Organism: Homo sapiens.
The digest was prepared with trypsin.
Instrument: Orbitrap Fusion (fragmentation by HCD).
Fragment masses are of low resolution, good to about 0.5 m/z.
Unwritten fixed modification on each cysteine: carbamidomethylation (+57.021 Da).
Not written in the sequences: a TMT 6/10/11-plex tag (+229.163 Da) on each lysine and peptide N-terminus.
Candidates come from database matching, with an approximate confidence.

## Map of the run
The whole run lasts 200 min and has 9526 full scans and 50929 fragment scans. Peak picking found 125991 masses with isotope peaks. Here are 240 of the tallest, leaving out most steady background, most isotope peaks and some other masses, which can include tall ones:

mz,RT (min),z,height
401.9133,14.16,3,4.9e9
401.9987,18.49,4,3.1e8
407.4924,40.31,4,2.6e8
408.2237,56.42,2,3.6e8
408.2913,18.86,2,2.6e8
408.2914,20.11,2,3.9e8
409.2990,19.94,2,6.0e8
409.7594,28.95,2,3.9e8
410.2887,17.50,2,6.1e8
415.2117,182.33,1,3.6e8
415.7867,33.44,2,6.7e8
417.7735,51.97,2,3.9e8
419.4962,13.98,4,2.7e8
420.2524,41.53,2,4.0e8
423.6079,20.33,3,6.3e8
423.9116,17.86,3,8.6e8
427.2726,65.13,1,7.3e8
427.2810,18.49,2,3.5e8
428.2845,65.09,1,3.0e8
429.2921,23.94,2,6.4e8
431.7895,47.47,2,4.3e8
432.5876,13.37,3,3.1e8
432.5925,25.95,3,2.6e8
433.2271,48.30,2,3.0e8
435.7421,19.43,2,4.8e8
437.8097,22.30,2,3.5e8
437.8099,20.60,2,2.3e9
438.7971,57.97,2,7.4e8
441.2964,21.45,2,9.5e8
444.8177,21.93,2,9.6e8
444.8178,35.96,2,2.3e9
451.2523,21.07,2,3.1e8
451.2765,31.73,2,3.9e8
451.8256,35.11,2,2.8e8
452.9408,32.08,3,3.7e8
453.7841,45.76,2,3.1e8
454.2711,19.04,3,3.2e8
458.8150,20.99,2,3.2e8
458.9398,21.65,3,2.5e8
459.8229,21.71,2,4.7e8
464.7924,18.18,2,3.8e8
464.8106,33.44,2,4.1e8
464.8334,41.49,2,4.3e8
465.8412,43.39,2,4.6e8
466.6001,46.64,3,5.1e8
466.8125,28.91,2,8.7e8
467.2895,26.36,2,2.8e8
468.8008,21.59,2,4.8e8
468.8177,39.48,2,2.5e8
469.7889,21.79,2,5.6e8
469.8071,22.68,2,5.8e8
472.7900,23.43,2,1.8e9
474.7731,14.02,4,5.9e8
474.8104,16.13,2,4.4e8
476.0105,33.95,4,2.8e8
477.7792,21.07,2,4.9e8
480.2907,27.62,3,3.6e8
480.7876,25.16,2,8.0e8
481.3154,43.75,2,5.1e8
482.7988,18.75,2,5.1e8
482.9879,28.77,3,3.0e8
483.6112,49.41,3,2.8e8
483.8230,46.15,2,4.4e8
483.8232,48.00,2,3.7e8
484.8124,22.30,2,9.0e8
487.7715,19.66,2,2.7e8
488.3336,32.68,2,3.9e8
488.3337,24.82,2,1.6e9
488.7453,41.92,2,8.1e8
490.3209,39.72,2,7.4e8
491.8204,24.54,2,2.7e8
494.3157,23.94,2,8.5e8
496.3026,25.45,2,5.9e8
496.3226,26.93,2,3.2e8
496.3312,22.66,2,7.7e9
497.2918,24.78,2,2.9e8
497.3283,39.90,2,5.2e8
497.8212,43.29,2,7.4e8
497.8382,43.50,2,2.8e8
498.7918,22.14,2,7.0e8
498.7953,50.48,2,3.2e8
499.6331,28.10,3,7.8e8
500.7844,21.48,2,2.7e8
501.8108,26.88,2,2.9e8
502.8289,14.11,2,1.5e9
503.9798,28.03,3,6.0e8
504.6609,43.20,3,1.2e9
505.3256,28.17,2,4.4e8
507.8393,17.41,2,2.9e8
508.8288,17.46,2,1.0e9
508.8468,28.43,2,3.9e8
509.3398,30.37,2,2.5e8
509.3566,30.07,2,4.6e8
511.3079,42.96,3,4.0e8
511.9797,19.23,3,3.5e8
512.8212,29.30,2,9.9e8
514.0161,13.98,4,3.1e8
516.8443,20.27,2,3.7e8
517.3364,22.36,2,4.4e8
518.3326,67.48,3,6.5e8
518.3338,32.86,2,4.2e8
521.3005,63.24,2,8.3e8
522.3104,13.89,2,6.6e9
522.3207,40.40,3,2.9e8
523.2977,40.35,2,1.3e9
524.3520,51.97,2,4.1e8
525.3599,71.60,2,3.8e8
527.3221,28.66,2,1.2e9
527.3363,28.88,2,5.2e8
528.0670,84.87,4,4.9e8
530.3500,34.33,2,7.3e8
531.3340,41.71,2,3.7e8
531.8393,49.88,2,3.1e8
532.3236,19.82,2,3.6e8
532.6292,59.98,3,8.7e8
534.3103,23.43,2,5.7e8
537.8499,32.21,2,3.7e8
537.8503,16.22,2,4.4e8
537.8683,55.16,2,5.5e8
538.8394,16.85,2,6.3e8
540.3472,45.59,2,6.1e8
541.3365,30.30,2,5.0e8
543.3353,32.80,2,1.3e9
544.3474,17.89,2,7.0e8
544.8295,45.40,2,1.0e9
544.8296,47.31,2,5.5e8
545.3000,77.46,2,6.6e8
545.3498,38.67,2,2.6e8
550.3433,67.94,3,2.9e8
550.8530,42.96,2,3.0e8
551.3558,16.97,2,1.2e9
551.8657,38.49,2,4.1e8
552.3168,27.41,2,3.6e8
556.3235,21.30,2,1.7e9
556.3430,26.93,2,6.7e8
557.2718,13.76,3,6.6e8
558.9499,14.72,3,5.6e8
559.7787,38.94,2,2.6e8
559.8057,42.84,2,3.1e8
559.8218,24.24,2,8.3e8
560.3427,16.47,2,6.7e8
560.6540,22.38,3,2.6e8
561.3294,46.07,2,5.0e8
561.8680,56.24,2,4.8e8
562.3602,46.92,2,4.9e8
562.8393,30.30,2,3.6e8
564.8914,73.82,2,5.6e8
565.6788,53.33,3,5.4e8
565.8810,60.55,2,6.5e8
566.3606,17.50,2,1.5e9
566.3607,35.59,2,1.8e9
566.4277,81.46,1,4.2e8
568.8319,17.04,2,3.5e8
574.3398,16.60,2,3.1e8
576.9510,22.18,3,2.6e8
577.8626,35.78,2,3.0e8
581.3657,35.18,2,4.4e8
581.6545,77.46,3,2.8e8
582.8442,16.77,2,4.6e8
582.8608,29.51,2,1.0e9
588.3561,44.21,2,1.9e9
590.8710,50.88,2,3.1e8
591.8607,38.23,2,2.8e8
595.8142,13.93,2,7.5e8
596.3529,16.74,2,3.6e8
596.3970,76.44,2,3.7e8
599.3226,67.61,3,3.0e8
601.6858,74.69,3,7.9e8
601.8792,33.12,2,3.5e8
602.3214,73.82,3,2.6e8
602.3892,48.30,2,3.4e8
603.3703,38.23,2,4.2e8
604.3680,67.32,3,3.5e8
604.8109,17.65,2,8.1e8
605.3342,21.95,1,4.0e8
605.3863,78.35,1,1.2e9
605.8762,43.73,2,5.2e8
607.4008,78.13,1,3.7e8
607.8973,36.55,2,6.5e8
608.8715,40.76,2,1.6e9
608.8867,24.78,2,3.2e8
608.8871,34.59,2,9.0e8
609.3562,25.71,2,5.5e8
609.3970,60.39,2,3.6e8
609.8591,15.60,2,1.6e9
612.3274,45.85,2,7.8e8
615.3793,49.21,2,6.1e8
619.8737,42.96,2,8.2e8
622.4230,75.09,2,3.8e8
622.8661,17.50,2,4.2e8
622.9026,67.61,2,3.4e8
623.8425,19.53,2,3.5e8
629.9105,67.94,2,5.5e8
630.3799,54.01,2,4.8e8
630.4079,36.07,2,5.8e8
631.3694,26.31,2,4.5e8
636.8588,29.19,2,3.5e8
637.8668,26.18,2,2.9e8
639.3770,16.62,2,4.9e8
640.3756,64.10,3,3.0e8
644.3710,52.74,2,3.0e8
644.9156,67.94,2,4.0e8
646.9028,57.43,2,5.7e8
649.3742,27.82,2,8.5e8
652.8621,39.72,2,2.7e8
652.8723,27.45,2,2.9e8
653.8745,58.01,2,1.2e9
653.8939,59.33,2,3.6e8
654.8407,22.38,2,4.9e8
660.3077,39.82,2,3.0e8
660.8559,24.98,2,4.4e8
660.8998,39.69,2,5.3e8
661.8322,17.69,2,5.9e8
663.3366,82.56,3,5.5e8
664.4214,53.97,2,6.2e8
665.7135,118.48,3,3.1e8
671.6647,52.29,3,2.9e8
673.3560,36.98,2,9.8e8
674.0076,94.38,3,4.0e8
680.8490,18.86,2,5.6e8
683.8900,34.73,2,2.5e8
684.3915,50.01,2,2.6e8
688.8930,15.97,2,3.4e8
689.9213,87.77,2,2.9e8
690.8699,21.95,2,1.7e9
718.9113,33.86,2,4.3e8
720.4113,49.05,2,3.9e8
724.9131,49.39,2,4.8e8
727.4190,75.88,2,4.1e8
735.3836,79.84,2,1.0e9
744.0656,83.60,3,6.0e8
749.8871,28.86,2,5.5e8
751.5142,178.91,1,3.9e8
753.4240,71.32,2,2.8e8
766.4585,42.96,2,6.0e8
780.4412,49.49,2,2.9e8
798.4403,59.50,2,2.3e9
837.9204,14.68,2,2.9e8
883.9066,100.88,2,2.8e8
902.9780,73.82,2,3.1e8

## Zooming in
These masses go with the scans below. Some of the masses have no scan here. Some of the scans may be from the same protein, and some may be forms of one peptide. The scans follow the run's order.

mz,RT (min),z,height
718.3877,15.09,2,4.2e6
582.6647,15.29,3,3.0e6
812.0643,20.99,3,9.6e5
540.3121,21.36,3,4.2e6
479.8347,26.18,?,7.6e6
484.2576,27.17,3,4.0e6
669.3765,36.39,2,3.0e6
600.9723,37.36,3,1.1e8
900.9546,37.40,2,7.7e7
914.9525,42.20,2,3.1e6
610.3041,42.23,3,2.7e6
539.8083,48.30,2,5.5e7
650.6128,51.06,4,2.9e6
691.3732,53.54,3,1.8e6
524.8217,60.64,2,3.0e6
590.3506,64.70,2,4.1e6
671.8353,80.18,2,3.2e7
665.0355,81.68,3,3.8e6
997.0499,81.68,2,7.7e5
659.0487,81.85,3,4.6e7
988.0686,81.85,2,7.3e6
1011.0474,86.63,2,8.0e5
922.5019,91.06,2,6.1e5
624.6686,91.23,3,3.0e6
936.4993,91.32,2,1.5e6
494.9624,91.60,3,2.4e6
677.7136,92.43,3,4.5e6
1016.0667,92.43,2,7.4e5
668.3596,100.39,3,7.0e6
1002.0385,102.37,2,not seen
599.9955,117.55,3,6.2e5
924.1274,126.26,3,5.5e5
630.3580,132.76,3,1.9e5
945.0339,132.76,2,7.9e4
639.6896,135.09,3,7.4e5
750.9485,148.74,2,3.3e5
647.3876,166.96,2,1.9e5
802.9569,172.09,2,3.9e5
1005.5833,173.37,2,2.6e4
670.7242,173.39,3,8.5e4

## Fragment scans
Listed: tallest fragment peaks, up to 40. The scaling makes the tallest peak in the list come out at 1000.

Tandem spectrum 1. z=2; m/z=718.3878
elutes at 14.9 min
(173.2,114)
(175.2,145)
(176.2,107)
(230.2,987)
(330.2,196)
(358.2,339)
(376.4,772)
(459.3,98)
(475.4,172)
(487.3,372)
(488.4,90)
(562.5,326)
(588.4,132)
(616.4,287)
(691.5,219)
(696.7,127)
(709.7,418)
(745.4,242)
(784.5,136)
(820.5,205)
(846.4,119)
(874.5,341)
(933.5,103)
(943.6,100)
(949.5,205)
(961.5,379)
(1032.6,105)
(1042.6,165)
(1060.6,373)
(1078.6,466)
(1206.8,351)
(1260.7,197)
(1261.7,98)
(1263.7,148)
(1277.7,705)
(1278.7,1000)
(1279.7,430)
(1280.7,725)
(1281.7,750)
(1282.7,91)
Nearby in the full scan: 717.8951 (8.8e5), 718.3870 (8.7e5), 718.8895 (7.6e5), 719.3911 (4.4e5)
Candidates:
* QEEEESVK (prob. 0.99)
From: YTH domain-containing family protein 2 (YTHDF2, Q9Y5A9)
Fragment annotation: a1 (330.2), b1 (358.2), y1 (376.4), a2 (459.3), y2 (475.4), b2 (487.3), b2 13C (488.4), y3 (562.5), a3 (588.4), b3 (616.4), y4 (691.5), precursor-H2O²⁺ (709.7), b4 (745.4), y5 (820.5), a5 (846.4), b5 (874.5), a6 (933.5), b6-H2O (943.6), y6 (949.5), b6 (961.5), a7 (1032.6), b7-H2O (1042.6), b7 (1060.6), y7 (1078.6)

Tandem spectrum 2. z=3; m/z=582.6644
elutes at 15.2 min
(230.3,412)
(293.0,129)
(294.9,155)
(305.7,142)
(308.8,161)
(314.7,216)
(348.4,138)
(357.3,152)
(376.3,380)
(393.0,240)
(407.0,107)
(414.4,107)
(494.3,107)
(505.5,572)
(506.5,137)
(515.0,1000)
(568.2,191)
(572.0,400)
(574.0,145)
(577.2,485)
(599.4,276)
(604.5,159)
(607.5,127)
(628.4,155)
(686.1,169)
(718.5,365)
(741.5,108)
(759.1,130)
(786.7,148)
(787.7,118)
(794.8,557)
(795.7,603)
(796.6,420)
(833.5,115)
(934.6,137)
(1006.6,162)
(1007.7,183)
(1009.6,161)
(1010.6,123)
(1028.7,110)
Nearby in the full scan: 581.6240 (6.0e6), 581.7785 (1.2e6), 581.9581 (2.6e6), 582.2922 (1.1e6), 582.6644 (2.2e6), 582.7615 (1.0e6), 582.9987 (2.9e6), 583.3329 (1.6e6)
Candidates:
* TREPVTDNVEK (prob. 0.99)
From: ATPase MORC2 (MORC2, Q9Y6X9)
Fragment annotation: b3²⁺ (308.8), b4²⁺ (357.3), y1 (376.3), b5²⁺ (407.0), y2 (505.5), y2 13C (506.5), b7²⁺ (515.0), b8²⁺ (572.0), precursor-H2O³⁺ (577.2), b3-NH3 (599.4), y3 (604.5), b10²⁺ (686.1), y4 (718.5), y5 (833.5), y6 (934.6), b7 (1028.7)

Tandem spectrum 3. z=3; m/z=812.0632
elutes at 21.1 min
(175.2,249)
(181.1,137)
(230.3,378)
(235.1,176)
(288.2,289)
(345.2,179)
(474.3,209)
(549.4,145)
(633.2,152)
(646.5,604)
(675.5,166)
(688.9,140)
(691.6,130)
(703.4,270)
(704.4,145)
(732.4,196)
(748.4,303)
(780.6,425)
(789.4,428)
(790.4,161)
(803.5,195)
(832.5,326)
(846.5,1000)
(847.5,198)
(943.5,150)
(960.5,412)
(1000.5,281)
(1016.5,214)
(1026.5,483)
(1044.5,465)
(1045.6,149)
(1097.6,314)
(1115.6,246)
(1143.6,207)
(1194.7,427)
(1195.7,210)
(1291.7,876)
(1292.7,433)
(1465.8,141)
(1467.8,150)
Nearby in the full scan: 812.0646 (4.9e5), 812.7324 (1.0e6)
Candidates:
* DESGGGGGPTVPPHQEAASGELR (prob. 0.99)
From: 7SK snRNA methylphosphate capping enzyme (MEPCE, Q7L2J0)
Fragment annotation: y1 (175.2), y2 (288.2), b1 (345.2), y4 or b2 (474.3), y10²⁺ or y16³⁺ (549.4), y12²⁺ (646.5), b5 (675.5), y7 (703.4), b6 (732.4), b7 (789.4), b7 13C (790.4), y8 (832.5), b8 (846.5), b8 13C (847.5), b9 (943.5), y9 (960.5), b20-H2O²⁺ (1000.5), a10 (1016.5), b10-H2O (1026.5), b10 (1044.5), y10 (1097.6), a11 (1115.6), b11 (1143.6), y11 (1194.7), y11 13C (1195.7), y12 (1291.7), y12 13C (1292.7)

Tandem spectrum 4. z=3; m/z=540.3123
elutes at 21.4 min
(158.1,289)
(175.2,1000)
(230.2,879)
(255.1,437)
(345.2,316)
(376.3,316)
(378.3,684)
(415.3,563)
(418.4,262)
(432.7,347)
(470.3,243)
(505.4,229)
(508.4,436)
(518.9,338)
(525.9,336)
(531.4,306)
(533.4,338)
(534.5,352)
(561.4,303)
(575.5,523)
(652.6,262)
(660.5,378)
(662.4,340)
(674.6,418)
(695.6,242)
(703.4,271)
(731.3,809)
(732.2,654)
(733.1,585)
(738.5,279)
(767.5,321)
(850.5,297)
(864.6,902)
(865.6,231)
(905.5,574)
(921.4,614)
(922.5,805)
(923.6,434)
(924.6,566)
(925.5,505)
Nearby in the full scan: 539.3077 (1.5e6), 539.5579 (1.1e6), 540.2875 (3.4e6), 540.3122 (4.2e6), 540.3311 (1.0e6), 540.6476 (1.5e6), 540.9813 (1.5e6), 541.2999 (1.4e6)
Candidates:
* NAPSRPPSLPTPR (prob. 0.99)
From: ATPase MORC2 (MORC2, Q9Y6X9)
Fragment annotation: y1-NH3 (158.1), y1 (175.2), b5²⁺ (378.3), b2 (415.3), y8²⁺ (432.7), y4 (470.3), b8²⁺ (518.9), precursor-H2O³⁺ (534.5), b9²⁺ (575.5), b11²⁺ (674.6), b5-NH3 (738.5), y7 (767.5), y8 (864.6), y8 13C (865.6)

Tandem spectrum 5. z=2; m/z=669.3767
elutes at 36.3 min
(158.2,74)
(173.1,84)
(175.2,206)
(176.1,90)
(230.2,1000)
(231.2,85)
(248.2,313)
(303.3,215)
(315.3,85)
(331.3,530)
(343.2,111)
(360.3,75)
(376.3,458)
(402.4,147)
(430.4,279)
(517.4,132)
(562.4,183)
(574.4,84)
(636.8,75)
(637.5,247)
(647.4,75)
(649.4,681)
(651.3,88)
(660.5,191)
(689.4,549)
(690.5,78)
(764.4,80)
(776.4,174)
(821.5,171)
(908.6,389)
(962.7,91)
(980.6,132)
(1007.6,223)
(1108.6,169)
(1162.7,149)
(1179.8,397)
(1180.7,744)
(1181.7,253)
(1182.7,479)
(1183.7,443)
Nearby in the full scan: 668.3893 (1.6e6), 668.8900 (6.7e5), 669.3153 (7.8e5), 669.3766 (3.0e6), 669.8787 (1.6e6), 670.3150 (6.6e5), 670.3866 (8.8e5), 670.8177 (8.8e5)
Candidates:
* TVSGDSWK (prob. 0.99)
From: Receptor-type tyrosine-protein phosphatase beta (PTPRB, P23467)
Fragment annotation: a1 (303.3), b1 (331.3), y1 (376.3), a2 (402.4), b2 (430.4), b3 (517.4), y2 (562.4), b4 (574.4), y3 (649.4), precursor-H2O²⁺ (660.5), b5 (689.4), b5 13C (690.5), y4 (764.4), b6 (776.4), y5 (821.5), y6 (908.6), b7 (962.7), y7 (1007.6)

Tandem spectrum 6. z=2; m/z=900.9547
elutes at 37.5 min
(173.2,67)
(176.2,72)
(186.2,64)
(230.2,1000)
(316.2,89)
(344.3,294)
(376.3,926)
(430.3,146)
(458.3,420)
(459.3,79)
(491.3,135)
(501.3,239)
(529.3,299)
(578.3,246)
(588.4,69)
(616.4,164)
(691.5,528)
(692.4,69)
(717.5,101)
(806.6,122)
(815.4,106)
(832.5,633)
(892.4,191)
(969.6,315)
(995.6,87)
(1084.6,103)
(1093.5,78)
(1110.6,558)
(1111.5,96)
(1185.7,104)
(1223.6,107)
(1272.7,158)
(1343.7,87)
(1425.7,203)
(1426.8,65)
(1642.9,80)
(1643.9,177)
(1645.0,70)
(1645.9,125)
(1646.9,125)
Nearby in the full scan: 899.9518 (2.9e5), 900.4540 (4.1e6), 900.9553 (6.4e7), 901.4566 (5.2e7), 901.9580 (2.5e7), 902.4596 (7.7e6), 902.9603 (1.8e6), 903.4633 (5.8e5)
Candidates:
* NNASTDYDLSDK (prob. 0.99)
From: Large ribosomal subunit protein uL3 (RPL3, P39023)
Fragment annotation: a1 (316.2), b1 (344.3), y1 (376.3), a2 (430.3), b2 (458.3), b2 13C (459.3), y2 (491.3), a3 (501.3), b3 (529.3), y3 (578.3), a4 (588.4), b4 (616.4), y4 (691.5), y4 13C (692.4), b5 (717.5), y5 (806.6), b6-NH3 (815.4), b6 (832.5), precursor-H2O²⁺ (892.4), y6 (969.6), b7 (995.6), y7 (1084.6), b8-NH3 (1093.5), b8 (1110.6), b8 13C (1111.5), y8 (1185.7), b9 (1223.6), y9 (1272.7), y10 (1343.7), b11 (1425.7), b11 13C (1426.8)

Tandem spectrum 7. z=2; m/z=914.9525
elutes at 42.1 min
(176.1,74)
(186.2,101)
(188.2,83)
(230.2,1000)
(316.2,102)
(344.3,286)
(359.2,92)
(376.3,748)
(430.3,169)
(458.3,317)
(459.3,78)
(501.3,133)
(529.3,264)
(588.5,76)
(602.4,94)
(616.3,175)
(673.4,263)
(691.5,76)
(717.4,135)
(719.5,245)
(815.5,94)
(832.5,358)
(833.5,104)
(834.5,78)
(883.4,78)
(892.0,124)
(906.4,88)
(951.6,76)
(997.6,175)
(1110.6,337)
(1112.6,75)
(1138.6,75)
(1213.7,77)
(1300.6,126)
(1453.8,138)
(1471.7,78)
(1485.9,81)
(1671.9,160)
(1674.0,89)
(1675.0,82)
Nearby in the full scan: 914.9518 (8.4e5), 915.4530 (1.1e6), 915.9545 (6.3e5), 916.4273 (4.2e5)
Against scan 6, this peptide measures about 28.00 Da heavier. Recurring here: that scan's b1, b2, b3, b4, b5, b6, b8 and y1. Moved by the same mass: scan 6's b11 to 1453.8, y4 to 719.5, y5 to 834.5, y6 to 997.6, y7 to 1112.6.
Candidates:
* NNASTDYDLS[Formyl]DK (prob. 0.85)
From: Large ribosomal subunit protein uL3 (RPL3, P39023)
Fragment annotation: a1 (316.2), b1 (344.3), y1 (376.3), a2 (430.3), b2 (458.3), b2 13C (459.3), a3 (501.3), b3 (529.3), b4 (616.3), b5 (717.4), y4 (719.5), b6-NH3 (815.5), b6 (832.5), b6 13C (833.5), y5 (834.5), y6 (997.6), b8 (1110.6), y7 (1112.6), y8 (1213.7), y9 (1300.6), b11 (1453.8), y11 (1485.9)

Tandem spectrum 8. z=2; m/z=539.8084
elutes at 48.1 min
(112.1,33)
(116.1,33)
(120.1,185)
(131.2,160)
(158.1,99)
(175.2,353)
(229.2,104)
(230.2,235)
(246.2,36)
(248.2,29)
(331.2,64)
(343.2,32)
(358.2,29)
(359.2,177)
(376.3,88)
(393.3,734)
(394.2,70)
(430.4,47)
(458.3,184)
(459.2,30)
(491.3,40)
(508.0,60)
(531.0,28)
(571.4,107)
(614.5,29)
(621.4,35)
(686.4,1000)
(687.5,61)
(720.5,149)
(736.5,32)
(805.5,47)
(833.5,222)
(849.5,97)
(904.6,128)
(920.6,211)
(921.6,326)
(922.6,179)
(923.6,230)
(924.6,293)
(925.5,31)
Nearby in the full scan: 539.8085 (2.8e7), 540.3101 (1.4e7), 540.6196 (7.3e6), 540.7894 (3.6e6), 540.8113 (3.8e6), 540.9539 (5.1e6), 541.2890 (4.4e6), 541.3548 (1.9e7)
Candidates:
* EVIDFAR (prob. 0.99)
From: Large ribosomal subunit protein mL43 (MRPL43, Q8N983)
Fragment annotation: imm(F) (120.1), y1-NH3 (158.1), y1 (175.2), y2-NH3 (229.2), y2 (246.2), a1 (331.2), b1 (359.2), y3-NH3 (376.3), y3 (393.3), y3 13C (394.2), a2 (430.4), b2 (458.3), b2 13C (459.2), y4-NH3 (491.3), precursor-H2O²⁺ (531.0), b3 (571.4), y5 (621.4), b4 (686.4), b4 13C (687.5), y6 (720.5), a5 (805.5), b5 (833.5), b6 (904.6)

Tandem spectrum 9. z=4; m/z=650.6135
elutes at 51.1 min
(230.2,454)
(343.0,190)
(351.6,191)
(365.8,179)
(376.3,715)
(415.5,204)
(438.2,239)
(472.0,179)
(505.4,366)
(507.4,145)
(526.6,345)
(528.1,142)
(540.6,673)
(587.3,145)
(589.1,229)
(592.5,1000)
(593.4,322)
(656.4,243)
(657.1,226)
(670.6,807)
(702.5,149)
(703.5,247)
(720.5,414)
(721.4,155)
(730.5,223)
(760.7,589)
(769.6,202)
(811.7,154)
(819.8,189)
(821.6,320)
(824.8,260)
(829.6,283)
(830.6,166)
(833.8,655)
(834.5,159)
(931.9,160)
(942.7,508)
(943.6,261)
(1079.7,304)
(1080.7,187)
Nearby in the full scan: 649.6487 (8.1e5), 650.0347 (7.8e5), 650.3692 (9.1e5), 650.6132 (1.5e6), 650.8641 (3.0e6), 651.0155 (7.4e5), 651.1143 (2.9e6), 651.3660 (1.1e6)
Candidates:
* VYTHVLHPYPTQITQSEK (prob. 0.99)
From: Dolichyl-diphosphooligosaccharide--protein glycosyltransferase subunit 1 (RPN1, P04843)
Fragment annotation: b4²⁺ (365.8), y1 (376.3), b5²⁺ (415.5), b6²⁺ (472.0), y2 (505.4), b7²⁺ (540.6), b8²⁺ (589.1), y3 (592.5), b9²⁺ (670.6), y4-H2O or a4 (702.5), y4 (720.5), y4 13C (721.4), b4 (730.5), b11-H2O²⁺ or y11²⁺ (760.7), b11²⁺ (769.6), y5 (821.6), b5 (829.6), b5 13C (830.6), b12²⁺ (833.8), b6 (942.7), b6 13C (943.6), b7 (1079.7), b7 13C (1080.7)

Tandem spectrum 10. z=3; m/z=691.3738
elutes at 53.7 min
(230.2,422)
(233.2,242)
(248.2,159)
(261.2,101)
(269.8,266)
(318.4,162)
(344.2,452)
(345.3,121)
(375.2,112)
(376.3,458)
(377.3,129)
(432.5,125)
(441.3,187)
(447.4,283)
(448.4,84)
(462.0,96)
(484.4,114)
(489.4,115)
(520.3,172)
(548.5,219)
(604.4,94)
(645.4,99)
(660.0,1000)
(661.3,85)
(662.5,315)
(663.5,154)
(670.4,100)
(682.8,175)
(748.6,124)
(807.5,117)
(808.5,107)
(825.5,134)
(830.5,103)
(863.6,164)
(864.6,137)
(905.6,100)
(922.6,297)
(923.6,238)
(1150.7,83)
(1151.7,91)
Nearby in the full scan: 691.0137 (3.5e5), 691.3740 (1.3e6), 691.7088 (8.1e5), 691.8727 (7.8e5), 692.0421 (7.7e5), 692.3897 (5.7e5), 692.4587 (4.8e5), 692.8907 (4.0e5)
Candidates:
* NPPPLDASEPYNTAK (prob. 0.99)
From: Lipoyl synthase, mitochondrial (LIAS, O43766)
Fragment annotation: b4²⁺ (318.4), b1 (344.2), y1 (376.3), y1 13C (377.3), b6²⁺ (432.5), b2 (441.3), y2 (447.4), y2 13C (448.4), y6²⁺ (462.0), b3-H2O (520.3), y3 (548.5), y4-NH3 (645.4), y4 (662.5), y4 13C (663.5), b5 (748.6), y5-H2O or y13-H2O²⁺ (807.5), y5 (825.5), b6 (863.6), y6-NH3 (905.6), y6 (922.6), b9 (1150.7)

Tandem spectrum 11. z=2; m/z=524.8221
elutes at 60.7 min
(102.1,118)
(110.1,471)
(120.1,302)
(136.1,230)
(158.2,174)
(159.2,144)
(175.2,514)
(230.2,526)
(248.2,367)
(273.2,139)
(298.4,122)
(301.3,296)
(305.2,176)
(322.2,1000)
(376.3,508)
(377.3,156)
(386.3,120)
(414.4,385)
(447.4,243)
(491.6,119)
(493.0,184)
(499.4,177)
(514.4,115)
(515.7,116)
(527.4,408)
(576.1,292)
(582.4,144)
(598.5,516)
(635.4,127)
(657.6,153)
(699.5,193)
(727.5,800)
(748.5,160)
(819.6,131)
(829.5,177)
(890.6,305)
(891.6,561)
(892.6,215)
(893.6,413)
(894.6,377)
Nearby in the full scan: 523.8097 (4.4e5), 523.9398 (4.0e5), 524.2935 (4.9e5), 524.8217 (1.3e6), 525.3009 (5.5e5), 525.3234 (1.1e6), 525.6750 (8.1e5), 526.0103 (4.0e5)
Candidates:
* AILAEFR (prob. 0.99)
From: Origin recognition complex subunit 1 (ORC1, Q13415)
Fragment annotation: imm(F) (120.1), y1-NH3 (158.2), y1 (175.2), a1 (273.2), b1 (301.3), y2-NH3 (305.2), y2 (322.2), a2 (386.3), b2 (414.4), a3 (499.4), precursor-H2O²⁺ (515.7), b3 (527.4), b4 (598.5), y5 (635.4), a5 (699.5), b5 (727.5), y6 (748.5)

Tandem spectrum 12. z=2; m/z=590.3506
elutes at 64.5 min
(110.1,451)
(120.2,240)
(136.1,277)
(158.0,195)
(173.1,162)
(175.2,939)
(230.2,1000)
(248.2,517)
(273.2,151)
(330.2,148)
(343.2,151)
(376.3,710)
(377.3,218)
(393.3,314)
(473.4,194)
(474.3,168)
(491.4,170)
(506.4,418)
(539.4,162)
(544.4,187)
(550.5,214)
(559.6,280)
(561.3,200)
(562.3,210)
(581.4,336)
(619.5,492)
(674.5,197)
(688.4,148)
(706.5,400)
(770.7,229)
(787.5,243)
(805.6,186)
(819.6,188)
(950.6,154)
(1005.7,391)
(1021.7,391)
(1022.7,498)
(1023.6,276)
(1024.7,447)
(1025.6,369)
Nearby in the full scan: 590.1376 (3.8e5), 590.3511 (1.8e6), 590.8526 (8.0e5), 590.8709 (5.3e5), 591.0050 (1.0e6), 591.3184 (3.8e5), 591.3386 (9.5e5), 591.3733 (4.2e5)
Candidates:
* YIISLADR (prob. 0.95)
From: Receptor-type tyrosine-protein phosphatase beta (PTPRB, P23467)
Fragment annotation: imm(Y) (136.1), y1 (175.2), y2-NH3 (273.2), y3-H2O (343.2), b1 (393.3), y4 (474.3), b2 (506.4), y5-NH3 (544.4), y5 (561.3), precursor-H2O²⁺ (581.4), b3 (619.5), y6 (674.5), b4-H2O (688.4), b4 (706.5), y7 (787.5), b5 (819.6), b7 (1005.7)

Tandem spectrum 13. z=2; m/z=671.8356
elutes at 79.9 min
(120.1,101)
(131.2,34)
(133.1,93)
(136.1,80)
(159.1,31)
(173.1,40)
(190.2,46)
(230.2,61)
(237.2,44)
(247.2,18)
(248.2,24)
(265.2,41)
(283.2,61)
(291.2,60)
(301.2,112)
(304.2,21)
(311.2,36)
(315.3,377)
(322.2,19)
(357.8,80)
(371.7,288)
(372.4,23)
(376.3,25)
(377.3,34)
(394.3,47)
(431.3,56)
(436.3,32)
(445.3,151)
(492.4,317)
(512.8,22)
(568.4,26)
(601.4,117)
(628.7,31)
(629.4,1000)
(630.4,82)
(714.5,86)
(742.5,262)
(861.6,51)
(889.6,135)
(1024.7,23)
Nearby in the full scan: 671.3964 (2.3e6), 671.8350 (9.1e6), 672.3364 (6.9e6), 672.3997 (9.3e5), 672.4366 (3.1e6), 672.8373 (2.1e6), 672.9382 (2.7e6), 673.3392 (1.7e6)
Candidates:
* FDHIFYTGN (prob. 0.99)
From: Aldehyde dehydrogenase family 3 member A2 (ALDH3A2, P51648)
Fragment annotation: imm(F) (120.1), y1 (133.1), imm(Y) (136.1), y2-NH3 (173.1), y2 (190.2), y3 (291.2), b4²⁺ (371.7), b1 (377.3), y4-H2O (436.3), b5²⁺ (445.3), b2 (492.4), a3 or y5 (601.4), b3 (629.4), b3 13C (630.4), y6 (714.5), b4 (742.5), a5 (861.6), b5 (889.6), a6 (1024.7)

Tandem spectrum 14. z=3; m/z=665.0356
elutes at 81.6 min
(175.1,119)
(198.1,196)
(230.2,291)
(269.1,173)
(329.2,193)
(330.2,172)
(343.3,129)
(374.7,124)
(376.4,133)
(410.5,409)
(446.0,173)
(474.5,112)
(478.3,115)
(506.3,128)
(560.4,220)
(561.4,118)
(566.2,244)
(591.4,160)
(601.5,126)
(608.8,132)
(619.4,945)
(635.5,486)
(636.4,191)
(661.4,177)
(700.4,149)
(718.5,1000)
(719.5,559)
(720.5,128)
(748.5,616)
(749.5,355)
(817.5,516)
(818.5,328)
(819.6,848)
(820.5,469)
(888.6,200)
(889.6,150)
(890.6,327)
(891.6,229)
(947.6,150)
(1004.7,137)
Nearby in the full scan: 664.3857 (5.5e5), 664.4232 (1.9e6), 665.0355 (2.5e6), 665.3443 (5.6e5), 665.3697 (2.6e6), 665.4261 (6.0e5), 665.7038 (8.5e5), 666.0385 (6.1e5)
Candidates:
* IYELAAGGTAVGTGLNTR (prob. 0.99)
From: Fumarate hydratase, mitochondrial (FH, P07954)
Fragment annotation: y1 (175.1), b1 (343.3), b5²⁺ (410.5), b6²⁺ (446.0), b7²⁺ (474.5), a2 (478.3), b2 (506.3), y5 (560.4), b3 (635.5), b3 13C (636.4), y6 (661.4), y7-H2O (700.4), y7 (718.5), y7 13C (719.5), b4 (748.5), b4 13C (749.5), y8 (817.5), y8 13C (818.5), b5 (819.6), b5 13C (820.5), y9 (888.6), b6 (890.6), b6 13C (891.6), b7 (947.6), b8 (1004.7)

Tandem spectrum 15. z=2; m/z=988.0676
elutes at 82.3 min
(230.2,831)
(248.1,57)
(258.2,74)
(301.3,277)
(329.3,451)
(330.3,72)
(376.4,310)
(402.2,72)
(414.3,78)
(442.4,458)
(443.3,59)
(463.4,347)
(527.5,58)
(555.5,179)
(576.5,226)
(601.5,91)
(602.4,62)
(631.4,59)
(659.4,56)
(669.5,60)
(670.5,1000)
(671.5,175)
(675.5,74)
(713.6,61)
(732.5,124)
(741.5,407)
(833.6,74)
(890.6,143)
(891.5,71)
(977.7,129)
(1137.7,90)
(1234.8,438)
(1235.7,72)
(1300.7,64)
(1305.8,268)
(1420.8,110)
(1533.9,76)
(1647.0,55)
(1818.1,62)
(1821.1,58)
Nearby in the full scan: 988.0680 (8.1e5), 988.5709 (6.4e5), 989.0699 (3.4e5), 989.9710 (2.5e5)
Candidates:
* VLLDAPCSGTGVISK (prob. 0.99)
From: 28S rRNA (cytosine(4447)-C(5))-methyltransferase (NOP2, P46087)
Fragment annotation: a1 (301.3), b1 (329.3), y1 (376.4), a2 (414.3), b2 (442.4), b2 13C (443.3), y2 (463.4), a3 (527.5), b3 (555.5), y3 (576.5), b4 (670.5), b4 13C (671.5), y4 (675.5), a5 (713.6), y5 (732.5), b5 (741.5), y6 (833.6), y7 (890.6), y7 13C (891.5), y8 (977.7), y9 (1137.7), y10 (1234.8), y10 13C (1235.7), b11 (1300.7), y11 (1305.8), y12 (1420.8), y13 (1533.9), y14 (1647.0)

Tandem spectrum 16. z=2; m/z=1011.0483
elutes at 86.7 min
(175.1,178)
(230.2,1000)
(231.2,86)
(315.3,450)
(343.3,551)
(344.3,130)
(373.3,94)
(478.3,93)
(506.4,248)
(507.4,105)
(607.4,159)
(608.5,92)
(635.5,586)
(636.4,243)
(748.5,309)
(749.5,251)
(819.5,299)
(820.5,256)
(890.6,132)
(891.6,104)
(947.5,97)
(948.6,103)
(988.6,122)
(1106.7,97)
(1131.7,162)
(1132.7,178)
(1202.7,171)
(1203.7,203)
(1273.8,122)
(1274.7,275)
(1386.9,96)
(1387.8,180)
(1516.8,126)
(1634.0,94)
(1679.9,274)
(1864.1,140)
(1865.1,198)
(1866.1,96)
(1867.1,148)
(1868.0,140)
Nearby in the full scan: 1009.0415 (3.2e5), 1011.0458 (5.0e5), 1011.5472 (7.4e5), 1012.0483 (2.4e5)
Candidates:
* IYELAAGGT[Formyl]AVGTGLNTR (prob. 0.25)
* IYELAAGGTAVGT[Formyl]GLNTR (prob. 0.05)
* IYELAAGGTAVGTGLNT[Formyl]R (prob. 0.05)
From: Fumarate hydratase, mitochondrial (FH, P07954), if the peptide is right
Fragment annotation (best match): y1 (175.1), a1 (315.3), b1 (343.3), y3-NH3 (373.3), a2 (478.3), b2 (506.4), b2 13C (507.4), a3 (607.4), b3 (635.5), b3 13C (636.4), b4 (748.5), b5 (819.5), b6 (890.6), b7 (947.5), y12 (1131.7), y13 (1202.7), y14 (1273.8), y15 (1386.9)

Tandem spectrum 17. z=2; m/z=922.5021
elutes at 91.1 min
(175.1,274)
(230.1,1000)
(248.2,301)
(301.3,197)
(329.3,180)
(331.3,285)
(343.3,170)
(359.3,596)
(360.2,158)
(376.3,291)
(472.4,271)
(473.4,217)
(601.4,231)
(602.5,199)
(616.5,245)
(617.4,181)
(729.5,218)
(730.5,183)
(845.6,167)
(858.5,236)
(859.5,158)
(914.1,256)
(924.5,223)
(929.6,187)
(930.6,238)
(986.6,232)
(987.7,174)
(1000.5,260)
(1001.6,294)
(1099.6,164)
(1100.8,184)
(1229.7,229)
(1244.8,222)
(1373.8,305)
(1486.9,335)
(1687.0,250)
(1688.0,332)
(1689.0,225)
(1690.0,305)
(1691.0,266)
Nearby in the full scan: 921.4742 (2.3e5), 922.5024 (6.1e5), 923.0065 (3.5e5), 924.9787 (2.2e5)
Candidates:
* EIEQEAAVELSQLR (prob. 0.99)
From: Cytochrome b-c1 complex subunit Rieske, mitochondrial (UQCRFS1, P47985)
Fragment annotation: y1 (175.1), a1 (331.3), b1 (359.3), b1 13C (360.2), b2 (472.4), b3 (601.4), y5 (616.5), b4 (729.5), b5 (858.5), b5 13C (859.5), b6 (929.6), y9 (986.6), y9 13C (987.7), b7 (1000.5), b8 (1099.6)

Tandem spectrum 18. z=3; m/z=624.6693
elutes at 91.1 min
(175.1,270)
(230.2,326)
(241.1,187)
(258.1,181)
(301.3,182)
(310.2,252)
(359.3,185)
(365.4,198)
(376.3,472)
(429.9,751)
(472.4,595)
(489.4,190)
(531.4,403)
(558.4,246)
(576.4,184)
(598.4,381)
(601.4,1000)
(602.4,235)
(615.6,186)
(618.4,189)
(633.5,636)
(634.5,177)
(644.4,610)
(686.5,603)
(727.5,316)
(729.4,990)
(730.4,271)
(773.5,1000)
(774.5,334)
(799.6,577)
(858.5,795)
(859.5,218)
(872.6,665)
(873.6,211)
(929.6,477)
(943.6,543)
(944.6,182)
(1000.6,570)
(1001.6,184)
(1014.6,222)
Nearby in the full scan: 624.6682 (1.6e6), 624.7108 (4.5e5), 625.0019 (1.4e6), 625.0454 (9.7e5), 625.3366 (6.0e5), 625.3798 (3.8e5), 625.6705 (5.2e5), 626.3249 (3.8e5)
Relative to scan 17, the neutral mass is about 28.00 Da heavier. The peaks in common include scan 17's b1, b3, b4, b5, b6, b7 and y1. Moved by the same mass: scan 17's y5 to 644.4, y9 to 1014.6.
Candidates:
* EIEQEAAVELS[Formyl]QLR (prob. 0.85)
From: Cytochrome b-c1 complex subunit Rieske, mitochondrial (UQCRFS1, P47985)
Fragment annotation: y1 (175.1), b3²⁺ (301.3), b1 (359.3), b4²⁺ (365.4), b2 or y8²⁺ (472.4), y4 (531.4), b3 (601.4), b3 13C (602.4), y5 (644.4), b4 (729.4), b4 13C (730.4), y6 (773.5), y6 13C (774.5), b5 (858.5), b5 13C (859.5), y7 (872.6), y7 13C (873.6), b6 (929.6), y8 (943.6), y8 13C (944.6), b7 (1000.6), b7 13C (1001.6), y9 (1014.6)

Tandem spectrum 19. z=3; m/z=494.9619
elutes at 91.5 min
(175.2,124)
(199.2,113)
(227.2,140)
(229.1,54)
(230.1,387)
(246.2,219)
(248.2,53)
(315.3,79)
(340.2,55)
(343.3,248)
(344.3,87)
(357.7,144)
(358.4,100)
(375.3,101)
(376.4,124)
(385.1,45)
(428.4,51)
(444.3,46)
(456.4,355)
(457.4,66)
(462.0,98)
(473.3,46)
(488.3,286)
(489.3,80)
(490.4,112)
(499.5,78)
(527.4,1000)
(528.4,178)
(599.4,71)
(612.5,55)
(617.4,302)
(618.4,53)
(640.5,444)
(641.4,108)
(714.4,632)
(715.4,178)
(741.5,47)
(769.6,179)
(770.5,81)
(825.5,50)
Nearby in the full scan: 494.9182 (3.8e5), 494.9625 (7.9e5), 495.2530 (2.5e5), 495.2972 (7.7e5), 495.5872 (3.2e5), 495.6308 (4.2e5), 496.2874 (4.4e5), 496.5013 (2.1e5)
Candidates:
* LLALEPELEAR (prob. 0.99)
From: Dolichyl-diphosphooligosaccharide--protein glycosyltransferase subunit 1 (RPN1, P04843)
Fragment annotation: y1 (175.2), y2 (246.2), a1 (315.3), b1 (343.3), y6²⁺ (357.7), y3 (375.3), b5-H2O²⁺ (376.4), a2 (428.4), b2 (456.4), b2 13C (457.4), y4 (488.3), y4 13C (489.3), a3 (499.5), b3 (527.4), b3 13C (528.4), y5-H2O (599.4), a4 (612.5), y5 (617.4), y5 13C (618.4), b4 (640.5), b4 13C (641.4), y6 (714.4), y6 13C (715.4), b5 (769.6), b5 13C (770.5), y7-H2O (825.5)

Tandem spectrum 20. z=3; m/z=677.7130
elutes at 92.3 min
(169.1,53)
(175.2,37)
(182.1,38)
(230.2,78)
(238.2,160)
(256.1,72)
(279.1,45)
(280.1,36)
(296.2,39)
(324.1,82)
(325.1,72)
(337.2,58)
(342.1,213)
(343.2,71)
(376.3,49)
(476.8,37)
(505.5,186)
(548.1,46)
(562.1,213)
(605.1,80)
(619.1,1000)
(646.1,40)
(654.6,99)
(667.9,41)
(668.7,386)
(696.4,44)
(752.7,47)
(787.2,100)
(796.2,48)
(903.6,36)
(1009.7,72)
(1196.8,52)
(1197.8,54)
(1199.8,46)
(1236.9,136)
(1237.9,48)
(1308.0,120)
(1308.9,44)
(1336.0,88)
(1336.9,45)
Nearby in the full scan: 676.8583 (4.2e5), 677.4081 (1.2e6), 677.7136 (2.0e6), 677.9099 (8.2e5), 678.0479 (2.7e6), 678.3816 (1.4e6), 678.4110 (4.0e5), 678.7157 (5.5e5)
Candidates:
* RPLVASVGLNVPASVCY (prob. 0.98)
From: Cytochrome b-c1 complex subunit Rieske, mitochondrial (UQCRFS1, P47985) (or a close relative)
Fragment annotation: y1 (182.1), y2-H2O (324.1), y2 (342.1), b7²⁺ (476.8), b8²⁺ (505.5), b9²⁺ (562.1), b10²⁺ (619.1), b11²⁺ (668.7), y6 (696.4), b13²⁺ (752.7), b14-H2O²⁺ (787.2), b14²⁺ (796.2), b8 (1009.7), b10 (1236.9), b10 13C (1237.9), a11 (1308.0), b11 (1336.0), b11 13C (1336.9)

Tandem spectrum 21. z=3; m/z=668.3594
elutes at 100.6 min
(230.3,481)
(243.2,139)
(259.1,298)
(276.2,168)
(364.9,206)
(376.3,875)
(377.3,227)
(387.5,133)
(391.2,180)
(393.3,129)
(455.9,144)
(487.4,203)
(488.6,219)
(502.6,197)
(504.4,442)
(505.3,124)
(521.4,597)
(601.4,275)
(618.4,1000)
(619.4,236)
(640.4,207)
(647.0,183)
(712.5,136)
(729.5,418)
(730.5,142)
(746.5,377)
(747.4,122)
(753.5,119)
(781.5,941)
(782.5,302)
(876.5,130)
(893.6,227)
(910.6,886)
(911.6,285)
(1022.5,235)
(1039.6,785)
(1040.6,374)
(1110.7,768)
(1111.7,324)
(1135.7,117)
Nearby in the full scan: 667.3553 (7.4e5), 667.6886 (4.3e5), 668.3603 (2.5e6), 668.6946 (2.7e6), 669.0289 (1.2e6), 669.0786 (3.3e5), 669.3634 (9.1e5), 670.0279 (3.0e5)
Candidates:
* YQFIEEAFQNQK (prob. 0.50)
* YQFLEEAFQNQK (prob. 0.50)
From: Transcription intermediary factor 1-alpha (TRIM24, O15164) (or a close relative)
Fragment annotation (best match): y1 (376.3), y1 13C (377.3), b4²⁺ (391.2), b1 (393.3), b5²⁺ (455.9), y2-NH3 (487.4), y2 (504.4), y2 13C (505.3), b2 (521.4), y3-NH3 (601.4), y3 (618.4), y3 13C (619.4), a3 (640.4), y4-NH3 (729.5), y4-NH3 13C (730.5), y4 (746.5), y4 13C (747.4), a4 (753.5), b4 (781.5), b4 13C (782.5), y5-NH3 (876.5), y5 (893.6), b5 (910.6), b5 13C (911.6), b6-NH3 (1022.5), b6 (1039.6), b6 13C (1040.6), b7 (1110.7), b7 13C (1111.7)

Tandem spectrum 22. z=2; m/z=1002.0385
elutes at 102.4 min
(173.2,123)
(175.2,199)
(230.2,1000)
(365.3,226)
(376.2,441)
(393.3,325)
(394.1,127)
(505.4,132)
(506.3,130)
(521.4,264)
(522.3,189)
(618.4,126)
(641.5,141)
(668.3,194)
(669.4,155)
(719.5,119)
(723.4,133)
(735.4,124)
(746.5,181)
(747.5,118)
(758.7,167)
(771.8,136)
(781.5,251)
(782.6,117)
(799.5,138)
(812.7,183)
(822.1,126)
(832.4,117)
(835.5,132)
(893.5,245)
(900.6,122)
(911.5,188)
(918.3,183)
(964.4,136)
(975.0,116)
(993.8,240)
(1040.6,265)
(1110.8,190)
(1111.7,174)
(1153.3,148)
Candidates:
* YQFIEEAFQNQK (prob. 0.50)
* YQFLEEAFQNQK (prob. 0.50)
From: Transcription intermediary factor 1-alpha (TRIM24, O15164) (or a close relative)
Fragment annotation (best match): a1 (365.3), y1 (376.2), b1 (393.3), b2 (521.4), y3 (618.4), b3 or y9²⁺ (668.3), y4 (746.5), b4 (781.5), b4 13C (782.6), y5 or b5-NH3 (893.5)

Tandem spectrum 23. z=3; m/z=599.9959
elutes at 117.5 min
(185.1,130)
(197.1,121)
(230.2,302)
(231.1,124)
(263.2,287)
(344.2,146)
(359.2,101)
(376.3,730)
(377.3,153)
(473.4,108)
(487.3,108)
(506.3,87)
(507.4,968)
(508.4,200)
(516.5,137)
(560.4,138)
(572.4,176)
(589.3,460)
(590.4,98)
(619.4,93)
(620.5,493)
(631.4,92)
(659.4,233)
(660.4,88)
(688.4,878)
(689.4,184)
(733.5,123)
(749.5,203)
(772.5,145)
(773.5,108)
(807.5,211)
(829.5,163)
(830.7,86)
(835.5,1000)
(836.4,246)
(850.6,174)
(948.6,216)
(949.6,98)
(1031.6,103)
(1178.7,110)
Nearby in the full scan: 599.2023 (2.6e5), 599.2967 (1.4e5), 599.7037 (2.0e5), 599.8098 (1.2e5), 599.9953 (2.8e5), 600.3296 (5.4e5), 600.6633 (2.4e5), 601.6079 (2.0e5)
Candidates:
* EDDVFLTELMK (prob. 0.99)
From: Rabankyrin-5 (ANKFY1, Q9P2R3)
Fragment annotation: b1 (359.2), y1 (376.3), y1 13C (377.3), y6-H2O²⁺ (473.4), y2 (507.4), y2 13C (508.4), b7-H2O²⁺ (516.5), b3 (589.3), b3 13C (590.4), y3 (620.5), b4 (688.4), b4 13C (689.4), y4 (749.5), b5 (835.5), b5 13C (836.4), y5 (850.6), b6 (948.6), b6 13C (949.6), b7-H2O (1031.6), b8 (1178.7)

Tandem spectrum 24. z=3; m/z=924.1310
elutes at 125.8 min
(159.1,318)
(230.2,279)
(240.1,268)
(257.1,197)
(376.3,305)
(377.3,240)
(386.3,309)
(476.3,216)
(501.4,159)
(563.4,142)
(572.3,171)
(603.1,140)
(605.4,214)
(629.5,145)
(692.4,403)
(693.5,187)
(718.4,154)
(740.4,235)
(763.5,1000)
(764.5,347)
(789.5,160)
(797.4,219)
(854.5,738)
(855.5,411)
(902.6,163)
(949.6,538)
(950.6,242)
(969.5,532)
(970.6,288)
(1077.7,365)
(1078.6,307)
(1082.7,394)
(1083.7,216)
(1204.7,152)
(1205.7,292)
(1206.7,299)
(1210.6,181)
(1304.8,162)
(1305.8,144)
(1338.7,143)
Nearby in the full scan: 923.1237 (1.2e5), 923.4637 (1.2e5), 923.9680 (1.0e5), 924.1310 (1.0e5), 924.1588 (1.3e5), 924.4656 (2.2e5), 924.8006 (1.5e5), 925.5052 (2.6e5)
Candidates:
* FVSEAWQQVQQQLDGGPAGEGGPR (prob. 0.99)
From: MAPK regulated corepressor interacting protein 2 (MCRIP2, Q9BUT9)
Fragment annotation: imm(W) (159.1), y4 (386.3), b2 (476.3), b3 (563.4), y6 (572.3), b4 (692.4), b4 13C (693.5), y8 (740.4), b5 (763.5), b5 13C (764.5), y9 (797.4), y10 (854.5), y10 13C (855.5), y18-H2O²⁺ (902.6), b6 (949.6), b6 13C (950.6), y11 (969.5), y11 13C (970.6), b7 (1077.7), b7 13C (1078.6), y12 (1082.7), y12 13C (1083.7), b8 (1205.7), y13 (1210.6), b9 (1304.8), b9 13C (1305.8), y14 (1338.7)

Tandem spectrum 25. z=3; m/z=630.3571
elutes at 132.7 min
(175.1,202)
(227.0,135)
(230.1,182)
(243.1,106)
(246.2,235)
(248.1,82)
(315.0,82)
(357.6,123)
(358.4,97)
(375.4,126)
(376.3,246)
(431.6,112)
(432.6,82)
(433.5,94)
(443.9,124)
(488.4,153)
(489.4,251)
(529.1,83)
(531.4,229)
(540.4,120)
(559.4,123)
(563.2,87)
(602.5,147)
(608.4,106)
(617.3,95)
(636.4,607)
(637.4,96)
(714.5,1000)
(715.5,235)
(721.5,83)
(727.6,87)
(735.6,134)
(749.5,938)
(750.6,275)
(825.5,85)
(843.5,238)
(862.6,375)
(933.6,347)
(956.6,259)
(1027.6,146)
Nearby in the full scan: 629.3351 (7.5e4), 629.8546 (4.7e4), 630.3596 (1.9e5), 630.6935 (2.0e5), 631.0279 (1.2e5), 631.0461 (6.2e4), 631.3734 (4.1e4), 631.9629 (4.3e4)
Against scan 19, this peptide measures about 406.19 Da heavier. The peaks in common include scan 19's y1, y2, y3, y4, y5 and y6. Moved by the same mass: scan 19's b1 to 749.5 (b5 here), b2 to 862.6 (b6 here), b3 to 933.6 (b7 here).
Candidates:
* ATSFLLALEPELEAR (prob. 0.99)
From: Dolichyl-diphosphooligosaccharide--protein glycosyltransferase subunit 1 (RPN1, P04843)
Fragment annotation: y1 (175.1), y2 (246.2), y3 (375.4), y4 (488.4), b3 (489.4), a4 (608.4), y5 (617.3), b4 (636.4), b4 13C (637.4), y6 (714.5), y6 13C (715.5), a5 (721.5), y13-H2O²⁺ (735.6), b5 (749.5), b5 13C (750.6), y7-H2O (825.5), y7 (843.5), b6 (862.6), b7 (933.6), y8 (956.6), y9 (1027.6)

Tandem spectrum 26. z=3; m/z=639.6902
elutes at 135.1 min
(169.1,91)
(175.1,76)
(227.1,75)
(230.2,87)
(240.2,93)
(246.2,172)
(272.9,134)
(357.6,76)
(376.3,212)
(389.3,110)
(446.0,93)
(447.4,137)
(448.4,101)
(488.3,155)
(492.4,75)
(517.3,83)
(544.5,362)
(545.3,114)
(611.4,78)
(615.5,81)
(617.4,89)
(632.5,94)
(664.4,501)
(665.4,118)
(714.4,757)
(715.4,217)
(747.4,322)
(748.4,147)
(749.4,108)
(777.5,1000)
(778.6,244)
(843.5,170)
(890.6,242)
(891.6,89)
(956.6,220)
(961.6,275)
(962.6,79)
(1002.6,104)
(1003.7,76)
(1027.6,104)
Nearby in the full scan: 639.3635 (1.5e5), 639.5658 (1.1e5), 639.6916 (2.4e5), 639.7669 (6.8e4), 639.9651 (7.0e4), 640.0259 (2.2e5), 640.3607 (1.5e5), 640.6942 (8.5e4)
Compared with scan 25, the neutral mass is about 28.00 Da heavier. Recurring here: scan 25's y1, y2, y4, y5, y6, y7, y8 and y9. Moved by the same mass: that scan's b3 to 517.3, b4 to 664.4, b5 to 777.5, b6 to 890.6, b7 to 961.6.
Candidates:
* ATS[Formyl]FLLALEPELEAR (prob. 0.60)
* AT[Formyl]SFLLALEPELEAR (prob. 0.30)
From: Dolichyl-diphosphooligosaccharide--protein glycosyltransferase subunit 1 (RPN1, P04843)
Fragment annotation (best match): y1 (175.1), y2 (246.2), y6²⁺ (357.6), b5²⁺ (389.3), b6²⁺ (446.0), y4 (488.3), b3 (517.3), y5 (617.4), b4 (664.4), b4 13C (665.4), y6 (714.4), b5 (777.5), b5 13C (778.6), y7 (843.5), b6 (890.6), b6 13C (891.6), y8 (956.6), b7 (961.6), b7 13C (962.6), y9 (1027.6)

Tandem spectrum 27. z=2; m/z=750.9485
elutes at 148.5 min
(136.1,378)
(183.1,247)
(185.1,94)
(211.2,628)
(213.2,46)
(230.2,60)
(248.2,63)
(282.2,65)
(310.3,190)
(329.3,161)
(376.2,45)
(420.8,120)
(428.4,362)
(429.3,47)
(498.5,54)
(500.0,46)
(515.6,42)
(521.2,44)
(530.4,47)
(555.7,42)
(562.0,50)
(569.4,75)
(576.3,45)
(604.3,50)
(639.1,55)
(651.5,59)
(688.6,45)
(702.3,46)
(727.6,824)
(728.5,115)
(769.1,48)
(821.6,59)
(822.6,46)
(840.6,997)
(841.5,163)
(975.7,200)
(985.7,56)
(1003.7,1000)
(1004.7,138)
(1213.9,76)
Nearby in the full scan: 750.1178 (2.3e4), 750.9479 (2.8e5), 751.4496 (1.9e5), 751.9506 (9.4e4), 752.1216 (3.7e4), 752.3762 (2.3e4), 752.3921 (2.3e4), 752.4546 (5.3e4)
Candidates:
* VVPSDLYPLVLG (prob. 0.99)
From: Nucleolar and coiled-body phosphoprotein 1 (NOLC1, Q14978)
Fragment annotation: imm(Y) (136.1), b1 (329.3), b2 (428.4), b2 13C (429.3), y5 (498.5), b5 (727.6), b5 13C (728.5), b6 (840.6), b6 13C (841.5), a7 (975.7), b7-H2O (985.7), b7 (1003.7), b7 13C (1004.7), b9 (1213.9)

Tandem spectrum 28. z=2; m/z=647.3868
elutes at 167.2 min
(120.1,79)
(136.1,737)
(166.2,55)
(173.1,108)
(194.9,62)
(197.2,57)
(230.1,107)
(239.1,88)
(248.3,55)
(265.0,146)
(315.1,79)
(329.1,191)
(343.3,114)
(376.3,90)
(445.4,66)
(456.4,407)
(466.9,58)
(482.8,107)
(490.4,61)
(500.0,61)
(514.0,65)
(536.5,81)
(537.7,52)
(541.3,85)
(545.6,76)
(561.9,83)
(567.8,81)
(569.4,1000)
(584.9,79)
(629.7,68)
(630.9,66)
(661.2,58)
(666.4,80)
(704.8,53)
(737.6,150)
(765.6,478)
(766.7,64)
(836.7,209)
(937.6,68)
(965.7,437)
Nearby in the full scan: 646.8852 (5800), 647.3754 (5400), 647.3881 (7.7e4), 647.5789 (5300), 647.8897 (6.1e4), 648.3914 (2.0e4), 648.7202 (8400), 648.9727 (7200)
Candidates:
* LLLPVAEYF (prob. 0.99)
From: Pescadillo homolog (PES1, O00541)
Fragment annotation: imm(F) (120.1), imm(Y) (136.1), y1 (166.2), a1 (315.1), y2 (329.1), b1 (343.3), b2 (456.4), b3 (569.4), b4 (666.4), a5 (737.6), b5 (765.6), b5 13C (766.7), b6 (836.7), a7 (937.6), b7 (965.7)

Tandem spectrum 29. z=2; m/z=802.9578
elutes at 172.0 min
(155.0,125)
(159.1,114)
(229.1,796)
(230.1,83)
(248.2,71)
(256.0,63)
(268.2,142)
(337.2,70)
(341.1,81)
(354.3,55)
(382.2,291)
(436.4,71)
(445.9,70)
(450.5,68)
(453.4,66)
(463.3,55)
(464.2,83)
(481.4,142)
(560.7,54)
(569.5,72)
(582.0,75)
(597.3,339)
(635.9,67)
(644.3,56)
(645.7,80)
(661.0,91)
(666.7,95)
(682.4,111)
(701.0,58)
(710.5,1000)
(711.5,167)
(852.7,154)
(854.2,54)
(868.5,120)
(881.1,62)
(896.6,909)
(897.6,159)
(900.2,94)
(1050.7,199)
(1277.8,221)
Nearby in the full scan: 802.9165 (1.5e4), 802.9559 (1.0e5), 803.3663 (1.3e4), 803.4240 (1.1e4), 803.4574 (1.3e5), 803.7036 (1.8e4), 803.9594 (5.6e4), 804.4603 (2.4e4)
Candidates:
* YGFLWPGLNVPL (prob. 0.99)
From: Small ribosomal subunit protein uS5m (MRPS5, P82675)
Fragment annotation: imm(W) (159.1), y2 (229.1), b2 (450.5), a3 (569.5), b3 (597.3), a4 (682.4), b4 (710.5), b4 13C (711.5), a5 (868.5), b5 (896.6), b5 13C (897.6), b7 (1050.7), b9 (1277.8)

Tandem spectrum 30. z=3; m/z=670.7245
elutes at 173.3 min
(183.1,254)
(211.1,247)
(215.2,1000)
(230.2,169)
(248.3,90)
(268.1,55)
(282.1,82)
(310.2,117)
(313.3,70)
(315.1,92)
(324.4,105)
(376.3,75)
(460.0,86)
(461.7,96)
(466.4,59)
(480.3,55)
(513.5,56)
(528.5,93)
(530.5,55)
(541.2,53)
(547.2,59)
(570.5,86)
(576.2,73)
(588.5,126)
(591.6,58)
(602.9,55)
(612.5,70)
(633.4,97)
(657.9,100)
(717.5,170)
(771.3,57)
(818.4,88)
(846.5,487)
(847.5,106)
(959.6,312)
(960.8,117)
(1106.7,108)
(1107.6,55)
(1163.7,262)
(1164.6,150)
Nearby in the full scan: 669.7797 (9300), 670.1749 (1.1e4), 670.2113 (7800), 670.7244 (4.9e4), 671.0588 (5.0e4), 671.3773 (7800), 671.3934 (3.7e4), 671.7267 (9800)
Candidates:
* VMQEEIFGPILPIVPV (prob. 0.99)
From: Aldehyde dehydrogenase family 3 member A2 (ALDH3A2, P51648)
Fragment annotation: y2 (215.2), b3-H2O (570.5), b3 (588.5), b4 (717.5), b5 (846.5), b5 13C (847.5), b6 (959.6), b6 13C (960.8), b7 (1106.7), b7 13C (1107.6), b8 (1163.7), b8 13C (1164.6)

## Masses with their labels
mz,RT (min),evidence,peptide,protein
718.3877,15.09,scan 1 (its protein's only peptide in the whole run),QEEEESVK,YTHDF2 (rests on one peptide)
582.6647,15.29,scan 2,TREPVTDNVEK,MORC2
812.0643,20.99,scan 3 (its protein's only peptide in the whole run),DESGGGGGPTVPPHQEAASGELR,MEPCE (rests on one peptide)
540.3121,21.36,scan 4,NAPSRPPSLPTPR,MORC2
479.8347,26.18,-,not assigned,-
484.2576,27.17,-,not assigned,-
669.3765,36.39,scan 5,TVSGDSWK,PTPRB
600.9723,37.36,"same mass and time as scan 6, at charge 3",NNASTDYDLSDK,RPL3
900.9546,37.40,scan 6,NNASTDYDLSDK,RPL3
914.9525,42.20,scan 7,NNASTDYDLS[Formyl]DK,RPL3
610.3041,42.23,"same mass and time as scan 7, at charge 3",NNASTDYDLS[Formyl]DK,RPL3
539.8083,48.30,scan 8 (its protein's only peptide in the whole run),EVIDFAR,MRPL43 (rests on one peptide)
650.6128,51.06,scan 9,VYTHVLHPYPTQITQSEK,RPN1
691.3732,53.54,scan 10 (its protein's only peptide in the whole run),NPPPLDASEPYNTAK,LIAS (rests on one peptide)
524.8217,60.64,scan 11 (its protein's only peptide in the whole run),AILAEFR,ORC1 (rests on one peptide)
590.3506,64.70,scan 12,YIISLADR,PTPRB
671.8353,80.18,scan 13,FDHIFYTGN,ALDH3A2
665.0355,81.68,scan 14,IYELAAGGTAVGTGLNTR,FH
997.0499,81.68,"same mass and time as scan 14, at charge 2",IYELAAGGTAVGTGLNTR,FH
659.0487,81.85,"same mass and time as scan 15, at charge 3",VLLDAPCSGTGVISK,NOP2
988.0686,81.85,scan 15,VLLDAPCSGTGVISK,NOP2
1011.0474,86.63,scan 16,IYELAAGGT[Formyl]AVGTGLNTR (only a guess),"FH, if the peptide is right"
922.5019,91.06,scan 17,EIEQEAAVELSQLR,UQCRFS1
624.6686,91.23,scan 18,EIEQEAAVELS[Formyl]QLR,UQCRFS1
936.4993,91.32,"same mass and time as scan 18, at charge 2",EIEQEAAVELS[Formyl]QLR,UQCRFS1
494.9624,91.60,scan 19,LLALEPELEAR,RPN1
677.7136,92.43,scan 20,RPLVASVGLNVPASVCY,UQCRFS1 (or a close relative)
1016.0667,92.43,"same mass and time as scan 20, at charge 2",RPLVASVGLNVPASVCY,UQCRFS1 (or a close relative)
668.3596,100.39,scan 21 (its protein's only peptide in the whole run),YQFIEEAFQNQK (I or L uncertain),TRIM24 (or a close relative) (rests on one peptide)
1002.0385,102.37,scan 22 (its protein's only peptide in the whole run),YQFIEEAFQNQK (I or L uncertain),TRIM24 (or a close relative) (rests on one peptide)
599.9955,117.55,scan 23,EDDVFLTELMK,ANKFY1
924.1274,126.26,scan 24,FVSEAWQQVQQQLDGGPAGEGGPR,MCRIP2
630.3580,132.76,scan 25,ATSFLLALEPELEAR,RPN1
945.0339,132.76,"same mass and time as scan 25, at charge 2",ATSFLLALEPELEAR,RPN1
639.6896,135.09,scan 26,ATS[Formyl]FLLALEPELEAR (site uncertain),RPN1
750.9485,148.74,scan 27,VVPSDLYPLVLG,NOLC1
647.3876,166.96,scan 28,LLLPVAEYF,PES1
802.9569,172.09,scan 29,YGFLWPGLNVPL,MRPS5
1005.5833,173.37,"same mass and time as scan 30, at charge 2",VMQEEIFGPILPIVPV,ALDH3A2
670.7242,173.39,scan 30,VMQEEIFGPILPIVPV,ALDH3A2

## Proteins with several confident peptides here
- Scans 2 and 4: 2 peptides of ATPase MORC2 (MORC2, Q9Y6X9). These scans cover residues 154-164 and 624-636 of its 1032 residues.
- Scans 5 and 12: 2 peptides of Receptor-type tyrosine-protein phosphatase beta (PTPRB, P23467). These scans cover residues 497-504 and 1334-1341 of its 1997 residues.
- Scans 9, 19, 25 and 26: 3 peptides of Dolichyl-diphosphooligosaccharide--protein glycosyltransferase subunit 1 (RPN1, P04843). These scans cover residues 66-80 and 134-151 of its 607 residues.
- Scans 13 and 30: 2 peptides of Aldehyde dehydrogenase family 3 member A2 (ALDH3A2, P51648). These scans cover residues 178-186 and 327-342 of its 485 residues.
- Scans 17, 18 and 20: 2 peptides of Cytochrome b-c1 complex subunit Rieske, mitochondrial (UQCRFS1, P47985). These scans cover residues 62-78 and 183-196 of its 274 residues. 1 of the peptides could also come from a close relative.